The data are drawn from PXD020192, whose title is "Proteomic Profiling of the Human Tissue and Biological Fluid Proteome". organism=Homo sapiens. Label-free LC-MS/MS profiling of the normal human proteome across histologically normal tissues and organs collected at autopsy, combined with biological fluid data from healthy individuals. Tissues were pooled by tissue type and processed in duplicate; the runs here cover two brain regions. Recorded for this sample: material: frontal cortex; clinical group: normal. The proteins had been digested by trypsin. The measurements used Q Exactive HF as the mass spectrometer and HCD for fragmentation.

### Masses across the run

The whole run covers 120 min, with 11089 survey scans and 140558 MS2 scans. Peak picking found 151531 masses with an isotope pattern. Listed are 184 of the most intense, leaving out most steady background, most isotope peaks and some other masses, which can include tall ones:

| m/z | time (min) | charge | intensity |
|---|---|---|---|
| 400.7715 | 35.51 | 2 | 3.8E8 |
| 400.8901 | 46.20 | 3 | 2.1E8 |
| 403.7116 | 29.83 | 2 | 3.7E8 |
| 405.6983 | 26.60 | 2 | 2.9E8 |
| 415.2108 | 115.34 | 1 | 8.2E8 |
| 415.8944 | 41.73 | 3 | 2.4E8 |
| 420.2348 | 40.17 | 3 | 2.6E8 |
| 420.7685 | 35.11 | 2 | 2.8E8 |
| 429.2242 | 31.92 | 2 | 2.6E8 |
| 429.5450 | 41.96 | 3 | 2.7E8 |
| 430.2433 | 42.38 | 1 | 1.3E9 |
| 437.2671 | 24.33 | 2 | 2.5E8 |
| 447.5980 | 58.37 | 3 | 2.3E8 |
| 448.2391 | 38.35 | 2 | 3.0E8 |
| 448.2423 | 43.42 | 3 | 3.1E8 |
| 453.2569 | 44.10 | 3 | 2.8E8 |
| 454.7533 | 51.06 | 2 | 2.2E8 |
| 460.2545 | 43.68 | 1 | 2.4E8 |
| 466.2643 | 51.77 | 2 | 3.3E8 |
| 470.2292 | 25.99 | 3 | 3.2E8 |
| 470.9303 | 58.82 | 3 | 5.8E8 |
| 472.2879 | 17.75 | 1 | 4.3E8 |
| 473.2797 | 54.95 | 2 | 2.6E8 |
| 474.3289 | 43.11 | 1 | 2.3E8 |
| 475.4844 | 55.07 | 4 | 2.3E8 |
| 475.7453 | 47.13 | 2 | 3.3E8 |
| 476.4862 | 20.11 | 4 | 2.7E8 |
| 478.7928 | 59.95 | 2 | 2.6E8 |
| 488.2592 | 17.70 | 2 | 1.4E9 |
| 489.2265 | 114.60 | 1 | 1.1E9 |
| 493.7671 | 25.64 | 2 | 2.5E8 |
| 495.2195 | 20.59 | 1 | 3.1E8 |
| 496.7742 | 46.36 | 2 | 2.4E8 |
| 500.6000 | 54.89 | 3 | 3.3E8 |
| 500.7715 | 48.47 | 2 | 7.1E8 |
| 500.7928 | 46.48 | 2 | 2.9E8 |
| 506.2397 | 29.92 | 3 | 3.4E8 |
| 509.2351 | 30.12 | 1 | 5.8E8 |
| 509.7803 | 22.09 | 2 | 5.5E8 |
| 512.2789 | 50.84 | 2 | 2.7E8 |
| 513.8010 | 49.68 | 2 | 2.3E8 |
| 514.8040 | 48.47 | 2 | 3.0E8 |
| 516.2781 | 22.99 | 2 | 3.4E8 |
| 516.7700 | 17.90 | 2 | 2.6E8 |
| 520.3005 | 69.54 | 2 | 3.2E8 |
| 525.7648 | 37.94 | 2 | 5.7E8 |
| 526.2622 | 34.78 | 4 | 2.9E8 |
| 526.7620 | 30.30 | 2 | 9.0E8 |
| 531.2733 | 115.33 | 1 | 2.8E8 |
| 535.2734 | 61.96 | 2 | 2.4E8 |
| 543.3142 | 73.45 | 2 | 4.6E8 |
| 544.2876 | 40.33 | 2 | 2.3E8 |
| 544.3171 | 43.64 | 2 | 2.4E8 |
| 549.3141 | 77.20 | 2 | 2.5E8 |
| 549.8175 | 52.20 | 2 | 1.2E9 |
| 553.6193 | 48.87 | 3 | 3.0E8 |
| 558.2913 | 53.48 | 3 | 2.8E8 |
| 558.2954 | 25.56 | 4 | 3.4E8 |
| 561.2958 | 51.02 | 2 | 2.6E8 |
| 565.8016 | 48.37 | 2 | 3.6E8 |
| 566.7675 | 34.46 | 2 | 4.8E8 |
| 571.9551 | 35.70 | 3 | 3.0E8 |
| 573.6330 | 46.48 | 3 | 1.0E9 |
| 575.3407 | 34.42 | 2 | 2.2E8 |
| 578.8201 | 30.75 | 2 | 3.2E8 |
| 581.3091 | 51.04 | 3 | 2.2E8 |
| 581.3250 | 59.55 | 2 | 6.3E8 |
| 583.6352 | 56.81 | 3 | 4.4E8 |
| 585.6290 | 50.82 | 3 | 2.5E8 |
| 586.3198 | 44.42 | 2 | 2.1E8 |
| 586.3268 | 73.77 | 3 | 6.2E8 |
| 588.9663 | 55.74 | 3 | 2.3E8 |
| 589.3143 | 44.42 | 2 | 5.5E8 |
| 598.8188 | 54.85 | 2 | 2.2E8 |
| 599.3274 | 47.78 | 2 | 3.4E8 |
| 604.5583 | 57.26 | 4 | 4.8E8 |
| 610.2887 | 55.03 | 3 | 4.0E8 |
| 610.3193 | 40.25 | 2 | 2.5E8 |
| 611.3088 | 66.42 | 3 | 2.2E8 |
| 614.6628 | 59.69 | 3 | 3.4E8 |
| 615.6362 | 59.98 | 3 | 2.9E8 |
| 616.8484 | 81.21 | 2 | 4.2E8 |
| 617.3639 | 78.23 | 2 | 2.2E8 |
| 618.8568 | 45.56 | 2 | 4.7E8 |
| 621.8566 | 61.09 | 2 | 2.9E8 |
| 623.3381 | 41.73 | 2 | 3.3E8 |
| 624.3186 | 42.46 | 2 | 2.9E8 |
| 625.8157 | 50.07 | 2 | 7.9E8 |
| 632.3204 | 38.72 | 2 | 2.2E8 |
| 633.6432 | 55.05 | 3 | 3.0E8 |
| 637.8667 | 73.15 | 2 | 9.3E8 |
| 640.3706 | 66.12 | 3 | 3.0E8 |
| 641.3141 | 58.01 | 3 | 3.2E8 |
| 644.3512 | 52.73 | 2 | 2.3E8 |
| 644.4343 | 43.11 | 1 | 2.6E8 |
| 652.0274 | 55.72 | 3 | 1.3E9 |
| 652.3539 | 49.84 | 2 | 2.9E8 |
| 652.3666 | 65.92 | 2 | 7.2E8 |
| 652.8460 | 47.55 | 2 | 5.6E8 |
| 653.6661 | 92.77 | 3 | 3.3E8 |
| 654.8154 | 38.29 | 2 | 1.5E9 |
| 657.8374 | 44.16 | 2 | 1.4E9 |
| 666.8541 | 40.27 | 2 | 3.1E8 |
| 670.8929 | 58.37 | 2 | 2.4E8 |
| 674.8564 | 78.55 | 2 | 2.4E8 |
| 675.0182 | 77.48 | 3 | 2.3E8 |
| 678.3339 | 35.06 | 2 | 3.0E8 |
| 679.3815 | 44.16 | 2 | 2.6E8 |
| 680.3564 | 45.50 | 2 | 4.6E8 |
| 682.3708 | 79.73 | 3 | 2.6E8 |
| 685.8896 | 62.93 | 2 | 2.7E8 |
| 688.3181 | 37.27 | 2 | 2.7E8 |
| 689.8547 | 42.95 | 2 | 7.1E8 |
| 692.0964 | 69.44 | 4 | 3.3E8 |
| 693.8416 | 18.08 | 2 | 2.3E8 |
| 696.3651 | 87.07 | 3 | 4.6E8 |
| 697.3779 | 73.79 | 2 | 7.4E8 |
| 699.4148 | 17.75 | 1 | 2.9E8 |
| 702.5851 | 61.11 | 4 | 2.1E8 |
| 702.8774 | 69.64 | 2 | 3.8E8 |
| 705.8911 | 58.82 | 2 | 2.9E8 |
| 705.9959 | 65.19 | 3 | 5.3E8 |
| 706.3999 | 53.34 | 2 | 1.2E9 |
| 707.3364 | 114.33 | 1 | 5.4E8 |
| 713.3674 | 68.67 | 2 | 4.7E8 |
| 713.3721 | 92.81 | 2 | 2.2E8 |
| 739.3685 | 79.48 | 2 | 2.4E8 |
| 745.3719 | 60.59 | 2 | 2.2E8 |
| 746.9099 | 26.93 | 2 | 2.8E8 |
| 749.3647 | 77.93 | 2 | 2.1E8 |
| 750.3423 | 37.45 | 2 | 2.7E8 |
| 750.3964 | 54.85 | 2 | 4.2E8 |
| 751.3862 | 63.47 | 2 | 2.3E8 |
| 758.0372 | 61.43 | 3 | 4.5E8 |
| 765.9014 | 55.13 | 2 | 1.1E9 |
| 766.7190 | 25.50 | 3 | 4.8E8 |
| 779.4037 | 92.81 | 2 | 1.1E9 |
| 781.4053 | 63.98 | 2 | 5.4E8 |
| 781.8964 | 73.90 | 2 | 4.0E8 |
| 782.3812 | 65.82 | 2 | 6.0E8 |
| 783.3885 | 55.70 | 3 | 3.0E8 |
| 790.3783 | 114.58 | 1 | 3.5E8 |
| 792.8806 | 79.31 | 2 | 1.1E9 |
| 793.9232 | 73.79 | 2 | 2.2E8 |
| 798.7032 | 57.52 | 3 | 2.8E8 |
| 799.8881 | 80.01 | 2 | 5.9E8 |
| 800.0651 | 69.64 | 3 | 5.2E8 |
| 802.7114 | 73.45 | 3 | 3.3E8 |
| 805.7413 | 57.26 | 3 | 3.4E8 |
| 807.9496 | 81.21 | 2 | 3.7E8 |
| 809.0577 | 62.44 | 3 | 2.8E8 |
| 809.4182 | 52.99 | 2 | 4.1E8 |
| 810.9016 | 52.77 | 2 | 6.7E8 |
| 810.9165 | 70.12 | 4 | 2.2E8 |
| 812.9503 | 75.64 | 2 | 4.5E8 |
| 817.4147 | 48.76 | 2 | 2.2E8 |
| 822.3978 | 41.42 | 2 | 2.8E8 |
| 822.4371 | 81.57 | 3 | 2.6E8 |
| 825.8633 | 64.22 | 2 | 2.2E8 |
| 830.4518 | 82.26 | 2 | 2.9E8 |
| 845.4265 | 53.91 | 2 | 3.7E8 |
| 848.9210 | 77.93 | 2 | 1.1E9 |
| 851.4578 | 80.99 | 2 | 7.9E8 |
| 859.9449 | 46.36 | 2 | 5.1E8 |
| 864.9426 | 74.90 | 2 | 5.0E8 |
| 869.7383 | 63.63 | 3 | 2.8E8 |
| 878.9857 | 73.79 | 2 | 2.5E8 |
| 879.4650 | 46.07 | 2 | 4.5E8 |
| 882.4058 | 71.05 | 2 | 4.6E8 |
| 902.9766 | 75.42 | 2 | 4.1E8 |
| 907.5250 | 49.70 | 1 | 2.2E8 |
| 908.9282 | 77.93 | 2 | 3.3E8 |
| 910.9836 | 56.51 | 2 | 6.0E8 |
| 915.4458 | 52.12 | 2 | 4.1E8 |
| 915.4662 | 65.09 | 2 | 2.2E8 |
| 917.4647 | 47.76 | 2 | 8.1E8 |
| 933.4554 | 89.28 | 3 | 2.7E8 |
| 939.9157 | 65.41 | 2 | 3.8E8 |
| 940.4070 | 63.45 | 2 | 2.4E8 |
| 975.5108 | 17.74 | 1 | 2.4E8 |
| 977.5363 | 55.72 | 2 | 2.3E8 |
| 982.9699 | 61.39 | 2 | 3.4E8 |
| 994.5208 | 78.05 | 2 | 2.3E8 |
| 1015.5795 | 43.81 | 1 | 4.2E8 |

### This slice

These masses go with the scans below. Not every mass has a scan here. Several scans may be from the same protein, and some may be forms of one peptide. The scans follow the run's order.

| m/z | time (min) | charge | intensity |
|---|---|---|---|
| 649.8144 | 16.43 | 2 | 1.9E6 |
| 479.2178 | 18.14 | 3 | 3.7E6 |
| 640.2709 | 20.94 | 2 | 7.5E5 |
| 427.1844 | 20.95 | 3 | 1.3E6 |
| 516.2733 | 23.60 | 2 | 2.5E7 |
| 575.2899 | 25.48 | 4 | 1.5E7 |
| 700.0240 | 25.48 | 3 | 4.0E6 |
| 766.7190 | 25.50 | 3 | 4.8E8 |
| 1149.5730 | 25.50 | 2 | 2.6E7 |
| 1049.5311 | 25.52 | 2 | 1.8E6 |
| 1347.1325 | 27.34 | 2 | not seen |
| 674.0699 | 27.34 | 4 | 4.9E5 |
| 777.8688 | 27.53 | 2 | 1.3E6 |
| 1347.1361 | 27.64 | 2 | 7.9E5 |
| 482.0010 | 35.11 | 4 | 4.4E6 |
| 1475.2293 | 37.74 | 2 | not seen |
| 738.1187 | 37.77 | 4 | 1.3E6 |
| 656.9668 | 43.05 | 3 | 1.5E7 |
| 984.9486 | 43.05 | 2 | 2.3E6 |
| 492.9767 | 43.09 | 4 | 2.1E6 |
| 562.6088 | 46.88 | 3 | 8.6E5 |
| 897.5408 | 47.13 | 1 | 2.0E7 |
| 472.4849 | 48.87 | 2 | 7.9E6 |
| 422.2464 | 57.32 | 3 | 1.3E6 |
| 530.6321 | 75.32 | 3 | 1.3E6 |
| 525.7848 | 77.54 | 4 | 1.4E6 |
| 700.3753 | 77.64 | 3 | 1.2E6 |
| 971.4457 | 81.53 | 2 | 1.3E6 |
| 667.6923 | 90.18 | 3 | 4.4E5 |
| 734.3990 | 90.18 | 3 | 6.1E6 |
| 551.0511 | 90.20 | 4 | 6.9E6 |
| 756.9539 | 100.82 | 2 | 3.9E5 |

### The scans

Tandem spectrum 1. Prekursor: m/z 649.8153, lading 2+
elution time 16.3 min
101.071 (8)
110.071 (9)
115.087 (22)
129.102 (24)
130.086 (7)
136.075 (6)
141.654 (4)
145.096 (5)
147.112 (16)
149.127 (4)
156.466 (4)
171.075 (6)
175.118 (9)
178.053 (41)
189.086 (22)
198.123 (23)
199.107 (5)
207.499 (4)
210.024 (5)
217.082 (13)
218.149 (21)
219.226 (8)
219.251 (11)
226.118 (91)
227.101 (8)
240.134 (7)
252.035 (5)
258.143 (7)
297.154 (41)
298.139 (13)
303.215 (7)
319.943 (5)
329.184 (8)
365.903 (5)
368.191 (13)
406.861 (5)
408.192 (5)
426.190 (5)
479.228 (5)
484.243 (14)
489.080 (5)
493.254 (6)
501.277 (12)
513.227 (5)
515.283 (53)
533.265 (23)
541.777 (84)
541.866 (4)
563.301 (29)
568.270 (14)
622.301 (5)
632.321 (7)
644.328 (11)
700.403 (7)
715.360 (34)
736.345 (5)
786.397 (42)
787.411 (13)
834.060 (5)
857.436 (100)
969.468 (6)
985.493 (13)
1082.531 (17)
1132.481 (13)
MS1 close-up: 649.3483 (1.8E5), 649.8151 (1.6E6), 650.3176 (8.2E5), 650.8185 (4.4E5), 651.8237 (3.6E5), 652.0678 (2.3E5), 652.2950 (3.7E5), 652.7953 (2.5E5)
Best candidate: SEPQAAAEPAEAK
Match confidence: 0.99
Not ruled out: none
From: Brain acid soluble protein 1 (BASP1, P80723)
Annotated peaks: y1 (147.112), y2 (218.149), y5 (515.283), y6 (644.328), y7 (715.360), y8 (786.397), y9 (857.436), y10 (985.493), y10++ (493.254), y11++ (541.777), b2 (217.082), b5 (513.227), y1-H2O (129.102), y1-NH3 (130.086), y3-H2O (329.184), y10-H2O++ (484.243), y11-NH3++ (533.265), a2 (189.086), internal PQ-CO (198.123), internal EP-CO (199.107), internal PQ (226.118), internal EP (227.101), internal PQA (297.154), internal AEP (298.139), internal PQAA (368.191), internal PQAAAE (568.270), Q immonium (101.071)

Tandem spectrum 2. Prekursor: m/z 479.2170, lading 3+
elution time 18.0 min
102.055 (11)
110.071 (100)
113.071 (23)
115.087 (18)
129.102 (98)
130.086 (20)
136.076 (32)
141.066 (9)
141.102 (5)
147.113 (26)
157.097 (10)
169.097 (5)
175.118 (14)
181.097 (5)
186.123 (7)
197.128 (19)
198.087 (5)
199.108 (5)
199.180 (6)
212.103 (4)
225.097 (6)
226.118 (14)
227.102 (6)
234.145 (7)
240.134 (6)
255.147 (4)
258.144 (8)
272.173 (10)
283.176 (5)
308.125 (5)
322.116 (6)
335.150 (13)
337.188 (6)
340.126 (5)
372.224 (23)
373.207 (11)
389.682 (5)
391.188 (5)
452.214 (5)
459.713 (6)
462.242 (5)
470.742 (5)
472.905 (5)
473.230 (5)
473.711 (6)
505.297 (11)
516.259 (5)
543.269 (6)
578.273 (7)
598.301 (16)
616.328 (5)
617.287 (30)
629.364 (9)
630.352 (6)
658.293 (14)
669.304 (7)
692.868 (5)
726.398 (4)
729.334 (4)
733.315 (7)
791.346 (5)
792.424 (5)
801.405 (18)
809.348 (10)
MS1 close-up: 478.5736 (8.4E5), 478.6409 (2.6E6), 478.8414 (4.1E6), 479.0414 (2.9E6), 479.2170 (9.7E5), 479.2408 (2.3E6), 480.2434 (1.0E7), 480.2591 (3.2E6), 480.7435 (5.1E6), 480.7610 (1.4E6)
Best candidate: RAWEDAEKDC[+57.0215]R
Match confidence: 0.90
Not ruled out: none
From: Neurocan core protein (NCAN, O14594)
Annotated peaks: y1 (175.118), y2 (335.150), y4 (578.273), y6++ (389.682), b4 (543.269), b5 (658.293), b6 (729.334), E immonium (102.055)

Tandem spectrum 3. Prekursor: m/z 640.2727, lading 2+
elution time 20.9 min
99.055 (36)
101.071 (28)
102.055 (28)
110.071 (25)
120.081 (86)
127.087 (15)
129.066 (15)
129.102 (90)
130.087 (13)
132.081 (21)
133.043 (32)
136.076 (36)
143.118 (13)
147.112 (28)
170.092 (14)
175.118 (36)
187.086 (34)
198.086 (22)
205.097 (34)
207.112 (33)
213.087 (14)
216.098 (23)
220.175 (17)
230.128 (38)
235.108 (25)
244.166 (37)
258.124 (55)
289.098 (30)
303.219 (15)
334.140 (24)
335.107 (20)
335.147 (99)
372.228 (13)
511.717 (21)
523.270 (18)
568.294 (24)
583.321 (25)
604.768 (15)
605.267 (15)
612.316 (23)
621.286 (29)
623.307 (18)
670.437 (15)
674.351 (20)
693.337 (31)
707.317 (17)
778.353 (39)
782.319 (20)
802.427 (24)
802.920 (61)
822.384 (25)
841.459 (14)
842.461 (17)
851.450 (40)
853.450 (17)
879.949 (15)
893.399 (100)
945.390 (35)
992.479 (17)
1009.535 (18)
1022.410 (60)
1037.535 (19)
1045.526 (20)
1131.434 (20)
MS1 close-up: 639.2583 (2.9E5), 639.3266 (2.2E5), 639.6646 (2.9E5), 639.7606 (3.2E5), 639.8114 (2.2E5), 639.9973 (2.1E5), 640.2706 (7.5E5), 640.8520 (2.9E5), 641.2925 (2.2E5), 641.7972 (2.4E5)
Best candidate: AWEDAEKDC[+57.0215]R
Match confidence: 0.99
Not ruled out: none
From: Neurocan core protein (NCAN, O14594)
Annotated peaks: y1 (175.118), y2 (335.147), y5 (707.317), y6 (778.353), y8 (1022.410), y8++ (511.717), b2 (258.124), b8 (945.390), a2 (230.128), E immonium (102.055), C(cam) immonium (133.043)

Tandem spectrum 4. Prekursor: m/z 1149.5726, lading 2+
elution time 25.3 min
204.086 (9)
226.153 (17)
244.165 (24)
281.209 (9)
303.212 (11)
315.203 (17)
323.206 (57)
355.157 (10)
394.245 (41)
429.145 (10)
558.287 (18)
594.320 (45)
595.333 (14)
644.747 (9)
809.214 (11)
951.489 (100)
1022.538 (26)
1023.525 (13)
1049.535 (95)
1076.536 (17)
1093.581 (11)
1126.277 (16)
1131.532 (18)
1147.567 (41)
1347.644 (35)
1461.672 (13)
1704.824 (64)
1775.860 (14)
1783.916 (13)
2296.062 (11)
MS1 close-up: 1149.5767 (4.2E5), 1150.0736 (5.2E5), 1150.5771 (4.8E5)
Best candidate: AEPPKAPEQEQAAPGPAAGGEAPK
Match confidence: 0.90
Not ruled out: none
From: Brain acid soluble protein 1 (BASP1, P80723)
Annotated peaks: y2 (244.165), y3 (315.203), y6 (558.287), y11 (951.489), y12 (1022.538), y13 (1093.581), y18 (1704.824), y19 (1775.860), y22++ (1049.535), b6 (594.320), b13 (1347.644), b23++ (1076.536), y2-H2O (226.153), y16-NH3 (1461.672), internal PPK (323.206), internal PPKA (394.245)

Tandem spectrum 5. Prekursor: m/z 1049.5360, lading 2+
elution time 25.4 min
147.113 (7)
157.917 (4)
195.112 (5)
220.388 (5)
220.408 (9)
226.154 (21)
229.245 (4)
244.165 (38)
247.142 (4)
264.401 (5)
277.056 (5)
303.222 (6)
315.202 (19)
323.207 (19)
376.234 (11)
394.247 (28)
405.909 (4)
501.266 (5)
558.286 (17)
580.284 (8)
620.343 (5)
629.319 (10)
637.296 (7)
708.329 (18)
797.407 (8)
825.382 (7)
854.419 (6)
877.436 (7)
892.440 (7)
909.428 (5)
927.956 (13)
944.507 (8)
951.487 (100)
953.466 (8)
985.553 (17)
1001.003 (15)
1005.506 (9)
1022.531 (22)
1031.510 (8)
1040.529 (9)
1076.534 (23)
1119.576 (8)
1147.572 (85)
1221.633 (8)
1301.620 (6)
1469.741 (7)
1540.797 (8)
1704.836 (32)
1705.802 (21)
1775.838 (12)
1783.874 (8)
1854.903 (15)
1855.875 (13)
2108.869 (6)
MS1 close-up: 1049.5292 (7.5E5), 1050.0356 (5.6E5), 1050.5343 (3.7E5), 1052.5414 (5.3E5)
Compared with scan 4, the neutral mass is about 200.07 Da lighter. The two peak together, so the shorter may have broken off the longer in the ion source. Recurring here: scan 4's y2, y3, y6, y11, y12, y18 and y19. Shifted by that mass: scan 4's b6 to 394.247 (b4 here), b13 to 1147.572 (b11 here).
Best candidate: PPKAPEQEQAAPGPAAGGEAPK
Match confidence: 0.99
Not ruled out: none
From: Brain acid soluble protein 1 (BASP1, P80723)
Annotated peaks: y1 (147.113), y2 (244.165), y3 (315.202), y5 (501.266), y6 (558.286), y7 (629.319), y9 (797.407), y11 (951.487), y12 (1022.531), y14 (1221.633), y18 (1704.836), y19 (1775.838), y21++ (1001.003), b2 (195.112), b3 (323.207), b4 (394.247), b6 (620.343), b8 (877.436), b9 (1005.506), b10 (1076.534), b11 (1147.572), b15 (1469.741), b16 (1540.797), b19 (1783.874), b19++ (892.440), b20 (1854.903), b20++ (927.956), y2-H2O (226.154), b4-H2O (376.234), a11 (1119.576), precursor-H2O++ (1040.529)

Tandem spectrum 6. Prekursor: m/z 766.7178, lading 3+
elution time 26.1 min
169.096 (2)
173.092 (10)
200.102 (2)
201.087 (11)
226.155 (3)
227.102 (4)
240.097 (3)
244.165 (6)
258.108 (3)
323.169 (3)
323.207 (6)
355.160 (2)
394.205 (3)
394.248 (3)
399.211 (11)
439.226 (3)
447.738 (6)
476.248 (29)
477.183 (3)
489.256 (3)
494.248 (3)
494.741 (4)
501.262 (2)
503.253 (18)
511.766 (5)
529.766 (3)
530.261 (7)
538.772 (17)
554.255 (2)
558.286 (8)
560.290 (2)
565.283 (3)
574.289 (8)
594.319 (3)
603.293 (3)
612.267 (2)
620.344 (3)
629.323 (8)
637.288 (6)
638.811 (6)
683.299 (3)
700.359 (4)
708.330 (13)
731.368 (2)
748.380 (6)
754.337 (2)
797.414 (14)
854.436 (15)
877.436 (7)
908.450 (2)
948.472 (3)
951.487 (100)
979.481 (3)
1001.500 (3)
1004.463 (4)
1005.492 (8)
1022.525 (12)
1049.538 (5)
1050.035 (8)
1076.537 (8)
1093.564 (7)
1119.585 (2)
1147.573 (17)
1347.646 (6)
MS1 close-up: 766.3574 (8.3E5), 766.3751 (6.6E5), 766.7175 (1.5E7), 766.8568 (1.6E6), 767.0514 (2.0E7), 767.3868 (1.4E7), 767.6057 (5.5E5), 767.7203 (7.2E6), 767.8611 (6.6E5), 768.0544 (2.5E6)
Same neutral mass as scan 4, in a different charge state. Recurring here: that scan's b6, b13, y2, y6, y11, y12, y13 and y22++.
Best candidate: AEPPKAPEQEQAAPGPAAGGEAPK
Match confidence: 0.95
Not ruled out: none
From: Brain acid soluble protein 1 (BASP1, P80723)
Annotated peaks: y2 (244.165), y5 (501.262), y6 (558.286), y7 (629.323), y8 (700.359), y9 (797.414), y9++ (399.211), y10 (854.436), y11 (951.487), y11++ (476.248), y12 (1022.525), y12++ (511.766), y13 (1093.564), y22++ (1049.538), b2 (201.087), b6 (594.319), b9 (948.472), b11++ (603.293), b12++ (638.811), b13 (1347.646), y2-H2O (226.155), y12-NH3 (1005.492), y12-NH3++ (503.253), y13-NH3++ (538.772), b10-H2O++ (530.261), a2 (173.092), internal AP (169.096), internal QA (200.102), internal EP (227.102), internal EQ-H2O (240.097), internal EQ (258.108), internal APGP (323.169), internal PPK (323.207), internal PEQ (355.160), internal PGPAA (394.205), internal PPKAPE (620.344), internal PEQEQA (683.299), y22++ iso1 (1050.035)

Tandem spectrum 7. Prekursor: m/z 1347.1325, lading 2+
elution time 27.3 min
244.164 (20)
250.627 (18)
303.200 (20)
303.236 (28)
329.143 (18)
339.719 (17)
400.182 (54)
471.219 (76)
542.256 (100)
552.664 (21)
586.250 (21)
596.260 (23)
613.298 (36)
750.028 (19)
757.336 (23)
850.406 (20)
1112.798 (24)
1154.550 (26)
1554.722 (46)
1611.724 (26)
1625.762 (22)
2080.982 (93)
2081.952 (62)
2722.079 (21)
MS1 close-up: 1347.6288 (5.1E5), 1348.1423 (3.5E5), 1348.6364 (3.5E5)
Best candidate: [+57.0215]-AAEAAAAPAESAAPAAGEEPSKEEGEPK
Match confidence: 0.40
Not ruled out: none
From: Brain acid soluble protein 1 (BASP1, P80723), if the peptide is right
Annotated peaks: y2 (244.164), y15 (1554.722), y16 (1625.762), y21 (2080.982), b3 (329.143), b4 (400.182), b5 (471.219), b6 (542.256), b7 (613.298)

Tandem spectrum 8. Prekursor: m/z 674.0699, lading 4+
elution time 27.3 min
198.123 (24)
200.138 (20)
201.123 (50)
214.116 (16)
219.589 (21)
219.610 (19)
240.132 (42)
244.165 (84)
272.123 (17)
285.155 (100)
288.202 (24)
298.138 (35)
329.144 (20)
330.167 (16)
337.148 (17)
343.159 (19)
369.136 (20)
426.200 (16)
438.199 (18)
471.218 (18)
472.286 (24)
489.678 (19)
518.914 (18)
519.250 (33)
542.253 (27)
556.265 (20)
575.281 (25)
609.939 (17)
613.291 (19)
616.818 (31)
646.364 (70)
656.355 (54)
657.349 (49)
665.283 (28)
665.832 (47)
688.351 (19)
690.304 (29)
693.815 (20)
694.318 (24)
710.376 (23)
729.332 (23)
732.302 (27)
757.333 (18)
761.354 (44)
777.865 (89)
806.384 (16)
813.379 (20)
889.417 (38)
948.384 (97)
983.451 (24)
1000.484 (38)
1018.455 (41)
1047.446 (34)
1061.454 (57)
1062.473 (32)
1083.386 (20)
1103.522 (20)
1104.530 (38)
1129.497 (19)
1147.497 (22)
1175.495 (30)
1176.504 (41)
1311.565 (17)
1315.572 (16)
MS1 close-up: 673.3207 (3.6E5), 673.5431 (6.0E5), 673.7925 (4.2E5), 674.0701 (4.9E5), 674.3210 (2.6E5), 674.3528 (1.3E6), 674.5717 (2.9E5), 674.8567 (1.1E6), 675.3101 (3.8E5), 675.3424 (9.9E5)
Best candidate: no peptide assigned

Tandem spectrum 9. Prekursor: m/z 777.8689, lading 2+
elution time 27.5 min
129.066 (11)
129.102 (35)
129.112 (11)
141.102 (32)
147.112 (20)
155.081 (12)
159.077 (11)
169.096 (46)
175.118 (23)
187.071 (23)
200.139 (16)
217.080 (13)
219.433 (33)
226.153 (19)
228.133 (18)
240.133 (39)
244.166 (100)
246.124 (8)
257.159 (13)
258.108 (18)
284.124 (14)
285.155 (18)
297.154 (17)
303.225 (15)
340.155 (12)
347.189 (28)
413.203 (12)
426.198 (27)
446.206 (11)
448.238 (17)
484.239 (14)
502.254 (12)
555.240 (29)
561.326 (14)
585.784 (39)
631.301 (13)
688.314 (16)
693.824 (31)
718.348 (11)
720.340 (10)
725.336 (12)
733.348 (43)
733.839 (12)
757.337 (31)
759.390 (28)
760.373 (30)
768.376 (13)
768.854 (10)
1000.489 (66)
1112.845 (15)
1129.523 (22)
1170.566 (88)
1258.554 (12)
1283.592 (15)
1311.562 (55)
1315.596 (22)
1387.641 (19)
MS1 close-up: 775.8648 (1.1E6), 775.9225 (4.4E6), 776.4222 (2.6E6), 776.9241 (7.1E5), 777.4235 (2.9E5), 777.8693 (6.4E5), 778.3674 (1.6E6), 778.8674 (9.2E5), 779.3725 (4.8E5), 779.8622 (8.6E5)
Best candidate: PAAGEEPSKEEGEPK
Match confidence: 0.99
Not ruled out: none
From: Brain acid soluble protein 1 (BASP1, P80723)
Annotated peaks: y1 (147.112), y2 (244.166), y6 (688.314), y9 (1000.489), y10 (1129.523), y12 (1315.596), y13++ (693.824), b2 (169.096), b3 (240.133), b4 (297.154), b5 (426.198), b6 (555.240), b13 (1311.562), y1-H2O (129.102), y2-H2O (226.153), y4-NH3 (413.203), y14-H2O++ (720.340), a2 (141.102), precursor-H2O++ (768.854), internal AG (129.066), internal GE-CO (159.077), internal GE (187.071), internal AGE (258.108), internal GEP (284.124)

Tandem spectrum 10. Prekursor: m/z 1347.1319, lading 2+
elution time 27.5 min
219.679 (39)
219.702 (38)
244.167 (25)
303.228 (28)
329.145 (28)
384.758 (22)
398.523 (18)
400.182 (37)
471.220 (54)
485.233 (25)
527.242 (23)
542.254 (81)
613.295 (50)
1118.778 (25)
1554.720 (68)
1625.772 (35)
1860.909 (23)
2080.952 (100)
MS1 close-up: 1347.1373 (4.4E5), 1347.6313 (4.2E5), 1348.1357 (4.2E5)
Best candidate: [+57.0215]-AAEAAAAPAESAAPAAGEEPSKEEGEPK
Match confidence: 0.40
Not ruled out: none
From: Brain acid soluble protein 1 (BASP1, P80723), if the peptide is right
Annotated peaks: y2 (244.167), y15 (1554.720), y16 (1625.772), y21 (2080.952), b3 (329.145), b4 (400.182), b5 (471.220), b6 (542.254), b7 (613.295), internal PAESAA (527.242)

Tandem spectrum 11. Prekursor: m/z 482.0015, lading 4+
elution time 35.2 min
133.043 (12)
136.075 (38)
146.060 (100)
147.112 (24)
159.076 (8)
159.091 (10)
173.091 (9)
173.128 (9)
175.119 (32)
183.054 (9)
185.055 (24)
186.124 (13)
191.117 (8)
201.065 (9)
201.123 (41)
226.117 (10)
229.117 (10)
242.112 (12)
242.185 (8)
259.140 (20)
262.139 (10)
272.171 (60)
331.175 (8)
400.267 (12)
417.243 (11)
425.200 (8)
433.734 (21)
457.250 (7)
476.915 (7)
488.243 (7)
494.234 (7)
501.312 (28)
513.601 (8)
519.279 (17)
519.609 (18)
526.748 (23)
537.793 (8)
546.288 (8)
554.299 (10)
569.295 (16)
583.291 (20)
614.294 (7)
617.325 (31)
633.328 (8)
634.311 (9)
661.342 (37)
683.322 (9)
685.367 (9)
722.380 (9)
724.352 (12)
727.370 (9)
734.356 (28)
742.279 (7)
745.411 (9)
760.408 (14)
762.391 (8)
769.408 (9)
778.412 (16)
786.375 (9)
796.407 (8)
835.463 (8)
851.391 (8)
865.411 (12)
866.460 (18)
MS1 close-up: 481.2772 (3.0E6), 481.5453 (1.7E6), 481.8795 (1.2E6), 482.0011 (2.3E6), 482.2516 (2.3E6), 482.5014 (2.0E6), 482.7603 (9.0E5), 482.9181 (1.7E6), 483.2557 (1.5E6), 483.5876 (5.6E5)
Best candidate: SN[-17.0265]GKWDRPQIVC[+57.0215]TKPR
Match confidence: 0.70
Not ruled out: none
From: Neurocan core protein (NCAN, O14594), if the peptide is right
Annotated peaks: y1 (175.119), y2 (272.171), y3 (400.267), y4 (501.312), y5 (661.342), y5++ (331.175), y6 (760.408), y11++ (685.367), y11+++ (457.250), y12++ (778.412), y12+++ (519.279), b2 (185.055), b9++ (526.748), b10++ (583.291), y12-H2O++ (769.408), C(cam) immonium (133.043), W immonium (159.091), y12+++ iso1 (519.609)

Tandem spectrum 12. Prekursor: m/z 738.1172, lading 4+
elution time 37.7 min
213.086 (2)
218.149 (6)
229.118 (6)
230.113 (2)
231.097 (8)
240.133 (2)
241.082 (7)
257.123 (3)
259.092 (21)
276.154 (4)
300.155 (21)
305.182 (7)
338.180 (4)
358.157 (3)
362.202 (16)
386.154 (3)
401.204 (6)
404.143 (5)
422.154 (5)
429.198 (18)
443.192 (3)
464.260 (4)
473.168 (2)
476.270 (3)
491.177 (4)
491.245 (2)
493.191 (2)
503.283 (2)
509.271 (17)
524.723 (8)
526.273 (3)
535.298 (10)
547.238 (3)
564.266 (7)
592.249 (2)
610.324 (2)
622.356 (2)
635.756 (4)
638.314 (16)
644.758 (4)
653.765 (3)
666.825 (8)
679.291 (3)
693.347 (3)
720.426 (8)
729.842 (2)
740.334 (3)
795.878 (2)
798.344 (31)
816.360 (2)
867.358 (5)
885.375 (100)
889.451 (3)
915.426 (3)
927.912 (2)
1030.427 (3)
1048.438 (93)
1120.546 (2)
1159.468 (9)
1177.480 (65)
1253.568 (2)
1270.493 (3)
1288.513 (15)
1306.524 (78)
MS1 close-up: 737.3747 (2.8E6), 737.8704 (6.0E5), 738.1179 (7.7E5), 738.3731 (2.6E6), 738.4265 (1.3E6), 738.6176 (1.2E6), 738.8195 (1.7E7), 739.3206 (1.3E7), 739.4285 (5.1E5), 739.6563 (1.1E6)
Best candidate: not identified

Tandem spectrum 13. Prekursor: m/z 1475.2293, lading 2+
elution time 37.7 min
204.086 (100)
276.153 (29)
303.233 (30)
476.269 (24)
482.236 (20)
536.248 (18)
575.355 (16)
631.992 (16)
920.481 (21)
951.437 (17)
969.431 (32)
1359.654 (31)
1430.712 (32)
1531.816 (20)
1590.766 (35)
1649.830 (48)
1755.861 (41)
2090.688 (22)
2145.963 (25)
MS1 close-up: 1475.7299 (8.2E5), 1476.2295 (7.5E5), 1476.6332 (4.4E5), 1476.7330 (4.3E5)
Best candidate: [+57.0215]-AQGPAASAEEPKPVEAPAANSDQTVTVKE
Match confidence: 0.35
Not ruled out: none
From: Brain acid soluble protein 1 (BASP1, P80723), if the peptide is right
Annotated peaks: y2 (276.153), y4 (476.269), y13 (1359.654), y14 (1430.712), y17 (1755.861), b5 (482.236), b10 (969.431), b16 (1590.766), b22 (2145.963), b6-NH3 (536.248)

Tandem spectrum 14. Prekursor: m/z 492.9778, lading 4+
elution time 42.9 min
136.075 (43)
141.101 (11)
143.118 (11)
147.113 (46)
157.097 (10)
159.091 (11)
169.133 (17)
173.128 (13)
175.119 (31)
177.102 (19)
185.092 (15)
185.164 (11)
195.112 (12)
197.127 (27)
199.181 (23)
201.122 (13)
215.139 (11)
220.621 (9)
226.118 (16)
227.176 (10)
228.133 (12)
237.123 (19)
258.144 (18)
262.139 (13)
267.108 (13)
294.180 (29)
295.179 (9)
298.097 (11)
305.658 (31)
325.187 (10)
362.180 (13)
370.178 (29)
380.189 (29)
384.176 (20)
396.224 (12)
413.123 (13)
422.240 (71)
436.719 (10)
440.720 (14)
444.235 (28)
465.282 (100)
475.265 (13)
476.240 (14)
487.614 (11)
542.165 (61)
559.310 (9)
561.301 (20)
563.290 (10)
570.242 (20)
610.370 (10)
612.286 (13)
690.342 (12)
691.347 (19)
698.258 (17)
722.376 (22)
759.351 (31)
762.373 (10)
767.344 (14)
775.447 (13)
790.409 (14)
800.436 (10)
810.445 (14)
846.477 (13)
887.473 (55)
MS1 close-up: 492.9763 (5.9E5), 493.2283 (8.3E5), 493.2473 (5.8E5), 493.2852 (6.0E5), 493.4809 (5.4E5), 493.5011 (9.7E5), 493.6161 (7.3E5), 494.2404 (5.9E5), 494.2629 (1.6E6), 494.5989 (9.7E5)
Best candidate: HC[+57.0215]DEVGFNAEEAHNIVK
Match confidence: 0.90
Not ruled out: none
From: Dynein light chain Tctex-type 3 (DYNLT3, P51808)
Annotated peaks: y1 (147.113), y5 (610.370), y7 (810.445), b2 (298.097), b3 (413.123), b4 (542.165), b6 (698.258)

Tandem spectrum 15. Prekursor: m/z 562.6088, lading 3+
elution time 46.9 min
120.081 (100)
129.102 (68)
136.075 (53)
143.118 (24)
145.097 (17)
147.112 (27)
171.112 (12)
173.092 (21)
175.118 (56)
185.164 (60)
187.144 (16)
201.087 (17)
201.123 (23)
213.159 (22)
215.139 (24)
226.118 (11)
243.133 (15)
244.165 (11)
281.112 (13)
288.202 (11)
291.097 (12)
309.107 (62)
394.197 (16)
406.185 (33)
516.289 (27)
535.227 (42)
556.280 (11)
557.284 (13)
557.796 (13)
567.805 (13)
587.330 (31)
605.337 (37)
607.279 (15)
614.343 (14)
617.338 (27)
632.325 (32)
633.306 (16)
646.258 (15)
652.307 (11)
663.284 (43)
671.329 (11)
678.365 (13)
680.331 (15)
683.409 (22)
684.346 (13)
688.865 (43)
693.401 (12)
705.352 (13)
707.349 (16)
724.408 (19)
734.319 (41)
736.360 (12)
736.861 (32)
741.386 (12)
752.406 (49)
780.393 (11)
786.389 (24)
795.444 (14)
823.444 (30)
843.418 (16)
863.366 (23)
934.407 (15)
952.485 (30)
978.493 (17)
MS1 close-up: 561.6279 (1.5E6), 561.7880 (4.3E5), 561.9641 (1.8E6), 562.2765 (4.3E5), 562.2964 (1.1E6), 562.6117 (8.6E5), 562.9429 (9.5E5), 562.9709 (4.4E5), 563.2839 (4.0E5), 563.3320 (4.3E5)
Best candidate: RYALTFAEAQEAC[+57.0215]R
Match confidence: 0.99
Not ruled out: none
From: Neurocan core protein (NCAN, O14594)
Annotated peaks: y1 (175.118), y3 (406.185), y4 (535.227), y5 (663.284), y6 (734.319), y7 (863.366), y8 (934.407), b5 (605.337), b6 (752.406), b7 (823.444), b8 (952.485), y5-NH3 (646.258), b5-H2O (587.330), a6 (724.408), a7 (795.444), F immonium (120.081), Y immonium (136.075)

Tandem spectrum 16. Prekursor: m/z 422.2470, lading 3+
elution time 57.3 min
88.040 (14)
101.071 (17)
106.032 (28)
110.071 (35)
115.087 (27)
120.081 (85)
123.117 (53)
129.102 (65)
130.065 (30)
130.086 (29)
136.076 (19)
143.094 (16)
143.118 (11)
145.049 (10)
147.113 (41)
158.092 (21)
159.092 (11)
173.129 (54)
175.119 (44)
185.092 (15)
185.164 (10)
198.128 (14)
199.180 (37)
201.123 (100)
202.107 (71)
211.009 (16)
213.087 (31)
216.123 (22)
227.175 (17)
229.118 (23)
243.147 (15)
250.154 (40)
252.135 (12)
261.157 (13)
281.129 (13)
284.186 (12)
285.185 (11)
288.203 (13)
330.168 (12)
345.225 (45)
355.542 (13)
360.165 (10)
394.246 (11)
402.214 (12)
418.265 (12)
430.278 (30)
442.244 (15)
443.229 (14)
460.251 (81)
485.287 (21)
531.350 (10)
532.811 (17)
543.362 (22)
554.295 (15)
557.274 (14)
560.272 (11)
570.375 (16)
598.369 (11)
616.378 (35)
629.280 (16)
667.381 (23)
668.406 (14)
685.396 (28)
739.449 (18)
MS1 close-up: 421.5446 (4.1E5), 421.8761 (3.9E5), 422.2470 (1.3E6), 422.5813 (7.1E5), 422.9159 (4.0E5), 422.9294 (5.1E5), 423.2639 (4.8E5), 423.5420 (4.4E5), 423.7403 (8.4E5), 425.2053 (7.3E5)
Best candidate: LSPDIAHLASLK
Match confidence: 0.99
Not ruled out: none
From: Leucine-rich repeat-containing protein 47 (LRRC47, Q8N1G4)
Annotated peaks: y1 (147.113), y4 (418.265), y5 (531.350), y6 (668.406), y7 (739.449), y10++ (532.811), y10+++ (355.542), b2 (201.123), y1-H2O (129.102), y1-NH3 (130.086), a2 (173.129), D immonium (88.040), H immonium (110.071)

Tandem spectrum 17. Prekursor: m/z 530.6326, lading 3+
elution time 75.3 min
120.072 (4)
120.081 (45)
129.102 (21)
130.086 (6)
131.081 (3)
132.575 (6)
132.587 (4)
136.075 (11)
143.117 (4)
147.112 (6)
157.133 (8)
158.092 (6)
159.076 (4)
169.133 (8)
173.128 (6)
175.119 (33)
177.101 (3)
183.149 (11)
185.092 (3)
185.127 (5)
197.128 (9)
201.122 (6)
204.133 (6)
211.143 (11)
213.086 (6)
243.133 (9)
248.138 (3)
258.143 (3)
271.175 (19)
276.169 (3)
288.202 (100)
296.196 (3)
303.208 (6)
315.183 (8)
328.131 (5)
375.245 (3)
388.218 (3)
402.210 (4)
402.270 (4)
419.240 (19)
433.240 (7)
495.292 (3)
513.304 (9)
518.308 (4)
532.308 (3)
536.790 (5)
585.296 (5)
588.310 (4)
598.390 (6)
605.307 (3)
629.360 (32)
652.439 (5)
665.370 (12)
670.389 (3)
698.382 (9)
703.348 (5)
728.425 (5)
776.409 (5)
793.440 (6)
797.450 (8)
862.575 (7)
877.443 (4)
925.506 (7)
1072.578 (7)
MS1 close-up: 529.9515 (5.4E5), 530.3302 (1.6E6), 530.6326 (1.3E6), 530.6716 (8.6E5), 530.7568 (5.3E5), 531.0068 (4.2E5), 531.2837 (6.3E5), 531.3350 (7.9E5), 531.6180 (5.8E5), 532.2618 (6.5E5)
Best candidate: LAERDIVQFVPFR
Match confidence: 0.99
Not ruled out: none
From: Copine-5 (CPNE5, Q9HCH3)
Annotated peaks: y1 (175.119), y3 (419.240), y4 (518.308), y5 (665.370), y6 (793.440), b2 (185.127), b5 (585.296), b6 (698.382), b7 (797.450), b8 (925.506), b9 (1072.578), b9++ (536.790), y1-NH3 (158.092), y3-NH3 (402.210), y6-NH3 (776.409), a2 (157.133), a6 (670.389), F immonium (120.081)

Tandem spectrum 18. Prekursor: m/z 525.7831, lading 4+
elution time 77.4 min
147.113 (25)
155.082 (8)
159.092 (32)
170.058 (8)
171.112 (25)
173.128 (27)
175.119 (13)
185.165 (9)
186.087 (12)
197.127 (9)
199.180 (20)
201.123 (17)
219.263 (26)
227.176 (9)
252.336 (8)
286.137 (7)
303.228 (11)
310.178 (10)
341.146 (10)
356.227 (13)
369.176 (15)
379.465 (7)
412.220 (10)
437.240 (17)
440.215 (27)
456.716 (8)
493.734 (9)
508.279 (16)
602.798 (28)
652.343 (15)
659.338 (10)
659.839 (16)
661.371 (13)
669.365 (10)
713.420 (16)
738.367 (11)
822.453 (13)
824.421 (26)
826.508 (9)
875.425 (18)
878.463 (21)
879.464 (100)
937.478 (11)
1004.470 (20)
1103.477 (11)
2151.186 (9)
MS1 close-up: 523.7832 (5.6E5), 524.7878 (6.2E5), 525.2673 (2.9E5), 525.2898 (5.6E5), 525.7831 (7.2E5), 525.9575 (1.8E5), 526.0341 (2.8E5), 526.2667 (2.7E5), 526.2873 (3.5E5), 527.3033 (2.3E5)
Best candidate: NKLQGQLLSIEHEVEAYK with an M+1 precursor
Match confidence: 0.99
Not ruled out: none
From: Dynamin-3 (DNM3, Q9UQ16)
Annotated peaks: y1 (147.113), y2 (310.178), y6 (738.367), y7 (875.425), y8 (1004.470), y10++ (602.798), y11++ (659.338), b3 (356.227), b6 (669.365), y8-H2O++ (493.734), b6-NH3 (652.343), y11++ iso1 (659.839)

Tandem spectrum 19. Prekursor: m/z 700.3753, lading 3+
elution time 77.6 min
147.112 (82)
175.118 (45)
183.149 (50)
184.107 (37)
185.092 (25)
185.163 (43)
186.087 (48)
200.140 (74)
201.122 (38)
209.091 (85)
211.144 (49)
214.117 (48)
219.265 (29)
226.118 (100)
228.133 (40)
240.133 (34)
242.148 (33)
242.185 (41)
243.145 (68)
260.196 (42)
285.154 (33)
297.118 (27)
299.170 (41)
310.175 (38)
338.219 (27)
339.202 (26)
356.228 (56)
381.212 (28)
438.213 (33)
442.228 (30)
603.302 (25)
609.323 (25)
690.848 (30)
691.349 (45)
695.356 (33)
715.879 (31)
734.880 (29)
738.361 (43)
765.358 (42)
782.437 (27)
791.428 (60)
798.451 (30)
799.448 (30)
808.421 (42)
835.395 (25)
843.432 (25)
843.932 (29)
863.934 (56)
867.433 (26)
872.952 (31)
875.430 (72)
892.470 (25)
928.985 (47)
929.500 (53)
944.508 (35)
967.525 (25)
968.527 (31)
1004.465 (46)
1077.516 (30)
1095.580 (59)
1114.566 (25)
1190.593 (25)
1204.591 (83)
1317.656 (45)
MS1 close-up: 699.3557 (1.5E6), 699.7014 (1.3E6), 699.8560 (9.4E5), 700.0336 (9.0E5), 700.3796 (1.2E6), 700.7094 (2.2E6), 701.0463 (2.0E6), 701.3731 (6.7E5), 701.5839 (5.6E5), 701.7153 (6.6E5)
Best candidate: NKLQGQLLSIEHEVEAYK
Match confidence: 0.99
Not ruled out: none
From: Dynamin-3 (DNM3, Q9UQ16)
Annotated peaks: y1 (147.112), y2 (310.175), y3 (381.212), y5 (609.323), y6 (738.361), y7 (875.430), y7++ (438.213), y8 (1004.465), y10 (1204.591), y11 (1317.656), y12++ (715.879), y14++ (808.421), y16++ (928.985), b2 (243.145), b3 (356.228), b7 (782.437), y15-NH3++ (863.934), b2-NH3 (226.118), b3-H2O (338.219), b3-NH3 (339.202), internal LQG (299.170)

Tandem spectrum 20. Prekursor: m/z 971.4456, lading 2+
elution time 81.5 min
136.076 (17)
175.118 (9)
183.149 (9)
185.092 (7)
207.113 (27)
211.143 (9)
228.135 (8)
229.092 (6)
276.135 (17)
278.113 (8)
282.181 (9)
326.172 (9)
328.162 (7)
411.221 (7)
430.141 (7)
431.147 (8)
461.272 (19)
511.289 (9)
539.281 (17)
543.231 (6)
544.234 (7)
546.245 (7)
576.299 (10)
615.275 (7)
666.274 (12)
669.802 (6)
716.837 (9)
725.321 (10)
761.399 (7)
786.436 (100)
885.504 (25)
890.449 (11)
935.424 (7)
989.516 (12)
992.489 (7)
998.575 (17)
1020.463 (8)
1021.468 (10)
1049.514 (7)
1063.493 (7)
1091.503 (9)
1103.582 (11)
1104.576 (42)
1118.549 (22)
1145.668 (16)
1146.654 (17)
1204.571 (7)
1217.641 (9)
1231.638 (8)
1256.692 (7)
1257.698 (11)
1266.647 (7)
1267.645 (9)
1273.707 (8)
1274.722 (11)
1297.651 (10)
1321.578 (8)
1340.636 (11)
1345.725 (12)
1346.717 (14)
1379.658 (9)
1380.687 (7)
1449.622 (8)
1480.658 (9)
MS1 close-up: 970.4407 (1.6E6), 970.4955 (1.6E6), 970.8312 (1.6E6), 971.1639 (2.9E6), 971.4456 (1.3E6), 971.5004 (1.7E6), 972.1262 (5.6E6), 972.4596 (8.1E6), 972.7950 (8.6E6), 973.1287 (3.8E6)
Best candidate: FQWTDNTGLQFENWR
Match confidence: 0.75
Not ruled out: none
From: Neurocan core protein (NCAN, O14594), if the peptide is right
Annotated peaks: y1 (175.118), y7 (992.489), y8 (1049.514), y11 (1379.658), y12 (1480.658), b2 (276.135), b9 (1063.493), b4-NH3 (546.245), b11-NH3 (1321.578), b12-H2O (1449.622)

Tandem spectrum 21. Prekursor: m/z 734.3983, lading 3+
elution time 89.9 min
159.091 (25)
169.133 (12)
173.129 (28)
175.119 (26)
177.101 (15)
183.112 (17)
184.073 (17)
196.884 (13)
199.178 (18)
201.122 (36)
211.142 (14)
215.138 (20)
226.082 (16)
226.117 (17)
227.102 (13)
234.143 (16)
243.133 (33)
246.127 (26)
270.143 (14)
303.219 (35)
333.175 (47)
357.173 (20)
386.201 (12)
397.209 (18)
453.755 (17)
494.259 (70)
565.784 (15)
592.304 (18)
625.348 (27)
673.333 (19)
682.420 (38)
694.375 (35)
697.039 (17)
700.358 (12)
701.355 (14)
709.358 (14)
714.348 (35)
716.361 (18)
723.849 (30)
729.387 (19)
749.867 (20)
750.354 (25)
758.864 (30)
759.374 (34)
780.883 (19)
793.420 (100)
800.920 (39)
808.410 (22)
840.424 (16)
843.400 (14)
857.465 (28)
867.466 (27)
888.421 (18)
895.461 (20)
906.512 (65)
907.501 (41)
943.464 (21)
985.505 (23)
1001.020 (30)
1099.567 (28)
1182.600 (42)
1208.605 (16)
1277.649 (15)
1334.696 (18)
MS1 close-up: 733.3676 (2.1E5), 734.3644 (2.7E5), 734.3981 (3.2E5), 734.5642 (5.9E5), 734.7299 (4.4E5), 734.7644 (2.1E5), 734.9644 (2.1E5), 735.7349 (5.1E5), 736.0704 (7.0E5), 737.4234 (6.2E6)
Best candidate: LSSSIIHEIDSILGNKPYSK
Match confidence: 0.99
Not ruled out: none
From: Voltage-gated potassium channel subunit beta-2 (KCNAB2, Q13303)
Annotated peaks: y2 (234.143), y3 (397.209), y4 (494.259), y7 (793.420), y8 (906.512), y8++ (453.755), y14++ (800.920), y15++ (857.465), y18++ (1001.020), b2 (201.122), b8 (867.466), b11 (1182.600), b2-H2O (183.112), b3-H2O (270.143), b4-H2O (357.173), b12-H2O (1277.649), a2 (173.129)

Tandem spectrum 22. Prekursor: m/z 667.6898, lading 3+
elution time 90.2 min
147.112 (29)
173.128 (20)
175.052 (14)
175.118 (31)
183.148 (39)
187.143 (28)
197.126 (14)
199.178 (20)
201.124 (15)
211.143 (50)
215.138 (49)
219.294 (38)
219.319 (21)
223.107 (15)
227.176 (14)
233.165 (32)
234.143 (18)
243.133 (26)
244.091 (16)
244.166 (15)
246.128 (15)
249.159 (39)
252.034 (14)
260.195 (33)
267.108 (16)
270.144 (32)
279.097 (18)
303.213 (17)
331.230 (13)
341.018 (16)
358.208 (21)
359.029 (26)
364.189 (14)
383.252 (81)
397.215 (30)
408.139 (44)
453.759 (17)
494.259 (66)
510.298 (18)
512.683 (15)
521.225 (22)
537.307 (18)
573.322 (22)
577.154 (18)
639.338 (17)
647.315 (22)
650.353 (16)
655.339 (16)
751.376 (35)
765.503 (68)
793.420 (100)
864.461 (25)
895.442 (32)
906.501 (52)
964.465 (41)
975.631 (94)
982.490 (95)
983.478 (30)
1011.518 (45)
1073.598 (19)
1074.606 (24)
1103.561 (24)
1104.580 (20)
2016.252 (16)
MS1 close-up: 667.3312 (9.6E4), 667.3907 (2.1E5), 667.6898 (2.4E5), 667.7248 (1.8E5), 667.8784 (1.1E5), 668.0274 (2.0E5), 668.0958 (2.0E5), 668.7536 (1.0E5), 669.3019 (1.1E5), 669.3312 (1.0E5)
Relative to scan 21, the neutral mass is about 200.13 Da lighter. The two peak together, so the shorter may have broken off the longer in the ion source. Shared peaks include scan 21's y2, y3, y4, y7, y8 and y8++. Shifted by that mass: scan 21's b11 to 982.490 (b9 here).
Best candidate: SSIIHEIDSILGNKPYSK
Match confidence: 0.90
Not ruled out: none
From: Voltage-gated potassium channel subunit beta-2 (KCNAB2, Q13303)
Annotated peaks: y1 (147.112), y2 (234.143), y3 (397.215), y4 (494.259), y7 (793.420), y8 (906.501), y8++ (453.759), y9++ (510.298), b8 (895.442), b9 (982.490), b3-H2O (270.144), b9-H2O (964.465)

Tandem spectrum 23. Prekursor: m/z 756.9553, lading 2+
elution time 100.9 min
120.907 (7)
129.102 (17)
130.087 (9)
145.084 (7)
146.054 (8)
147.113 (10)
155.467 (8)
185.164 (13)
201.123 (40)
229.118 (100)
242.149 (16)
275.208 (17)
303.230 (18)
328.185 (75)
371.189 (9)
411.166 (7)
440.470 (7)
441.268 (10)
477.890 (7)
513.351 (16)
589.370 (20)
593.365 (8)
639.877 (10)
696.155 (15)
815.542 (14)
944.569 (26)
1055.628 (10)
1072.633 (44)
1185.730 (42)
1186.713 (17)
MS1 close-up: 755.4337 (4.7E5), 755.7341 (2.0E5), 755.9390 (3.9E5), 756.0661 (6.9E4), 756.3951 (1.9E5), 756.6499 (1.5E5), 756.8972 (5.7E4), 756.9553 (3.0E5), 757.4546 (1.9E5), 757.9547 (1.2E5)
Best candidate: DLVIQELINTVKK
Match confidence: 0.99
Not ruled out: none
From: Dynamin-3 (DNM3, Q9UQ16)
Annotated peaks: y1 (147.113), y2 (275.208), y5 (589.370), y7 (815.542), y8 (944.569), y9 (1072.633), y10 (1185.730), y10++ (593.365), b2 (229.118), b3 (328.185), b4 (441.268), y1-H2O (129.102), y1-NH3 (130.087), y9-NH3 (1055.628), a2 (201.123), internal IQ (242.149)

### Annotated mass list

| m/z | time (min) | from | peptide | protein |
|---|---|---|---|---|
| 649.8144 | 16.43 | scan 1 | SEPQAAAEPAEAK | BASP1 |
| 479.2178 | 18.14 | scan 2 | RAWEDAEKDC[+57.0215]R | NCAN |
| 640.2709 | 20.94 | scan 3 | AWEDAEKDC[+57.0215]R | NCAN |
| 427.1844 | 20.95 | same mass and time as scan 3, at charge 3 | AWEDAEKDC[+57.0215]R | NCAN |
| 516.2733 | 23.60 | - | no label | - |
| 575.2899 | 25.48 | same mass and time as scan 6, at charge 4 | AEPPKAPEQEQAAPGPAAGGEAPK | BASP1 |
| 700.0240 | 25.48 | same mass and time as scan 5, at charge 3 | PPKAPEQEQAAPGPAAGGEAPK | BASP1 |
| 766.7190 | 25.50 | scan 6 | AEPPKAPEQEQAAPGPAAGGEAPK | BASP1 |
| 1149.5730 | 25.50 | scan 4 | AEPPKAPEQEQAAPGPAAGGEAPK | BASP1 |
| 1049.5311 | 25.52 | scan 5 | PPKAPEQEQAAPGPAAGGEAPK | BASP1 |
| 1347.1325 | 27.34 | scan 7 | [+57.0215]-AAEAAAAPAESAAPAAGEEPSKEEGEPK (only a guess) | BASP1, if the peptide is right |
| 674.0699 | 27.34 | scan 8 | no label | - |
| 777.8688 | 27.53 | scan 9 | PAAGEEPSKEEGEPK | BASP1 |
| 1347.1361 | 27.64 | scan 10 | [+57.0215]-AAEAAAAPAESAAPAAGEEPSKEEGEPK (only a guess) | BASP1, if the peptide is right |
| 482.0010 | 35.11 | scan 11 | SN[-17.0265]GKWDRPQIVC[+57.0215]TKPR (uncertain) | NCAN, if the peptide is right |
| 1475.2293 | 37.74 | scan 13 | [+57.0215]-AQGPAASAEEPKPVEAPAANSDQTVTVKE (only a guess) | BASP1, if the peptide is right |
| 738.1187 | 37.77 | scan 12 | no label | - |
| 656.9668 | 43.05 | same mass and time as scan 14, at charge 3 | HC[+57.0215]DEVGFNAEEAHNIVK | DYNLT3 |
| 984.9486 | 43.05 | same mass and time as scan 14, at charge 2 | HC[+57.0215]DEVGFNAEEAHNIVK | DYNLT3 |
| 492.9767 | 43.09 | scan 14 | HC[+57.0215]DEVGFNAEEAHNIVK | DYNLT3 |
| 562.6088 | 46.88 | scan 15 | RYALTFAEAQEAC[+57.0215]R | NCAN |
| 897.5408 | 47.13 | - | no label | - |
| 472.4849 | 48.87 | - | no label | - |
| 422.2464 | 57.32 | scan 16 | LSPDIAHLASLK | LRRC47 |
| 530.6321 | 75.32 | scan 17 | LAERDIVQFVPFR | CPNE5 |
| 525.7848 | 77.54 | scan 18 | NKLQGQLLSIEHEVEAYK with an M+1 precursor | DNM3 |
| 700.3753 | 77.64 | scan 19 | NKLQGQLLSIEHEVEAYK | DNM3 |
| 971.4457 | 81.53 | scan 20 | FQWTDNTGLQFENWR (uncertain) | NCAN, if the peptide is right |
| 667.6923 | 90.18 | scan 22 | SSIIHEIDSILGNKPYSK | KCNAB2 |
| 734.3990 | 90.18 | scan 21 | LSSSIIHEIDSILGNKPYSK | KCNAB2 |
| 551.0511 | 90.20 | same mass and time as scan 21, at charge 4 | LSSSIIHEIDSILGNKPYSK | KCNAB2 |
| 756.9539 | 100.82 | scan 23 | DLVIQELINTVKK | DNM3 |

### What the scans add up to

- Scans 1, 4, 5, 6 and 9: 4 peptides of Brain acid soluble protein 1 (BASP1, P80723). These scans cover residues 40-52, 98-121 and 135-149 of its 227 residues. Scans 7, 10 and 13 may belong here too.
- Scans 2, 3 and 15: 3 peptides of Neurocan core protein (NCAN, O14594). These scans cover residues 170-183 and 1107-1117 of its 1321 residues. Scans 11 and 20 may belong here too.
- Scans 18, 19 and 23: 2 peptides of Dynamin-3 (DNM3, Q9UQ16). These scans cover residues 298-315 and 429-441 of its 869 residues.
- Scans 21 and 22: 2 peptides of Voltage-gated potassium channel subunit beta-2 (KCNAB2, Q13303). These scans cover residues 343-362 of its 367 residues.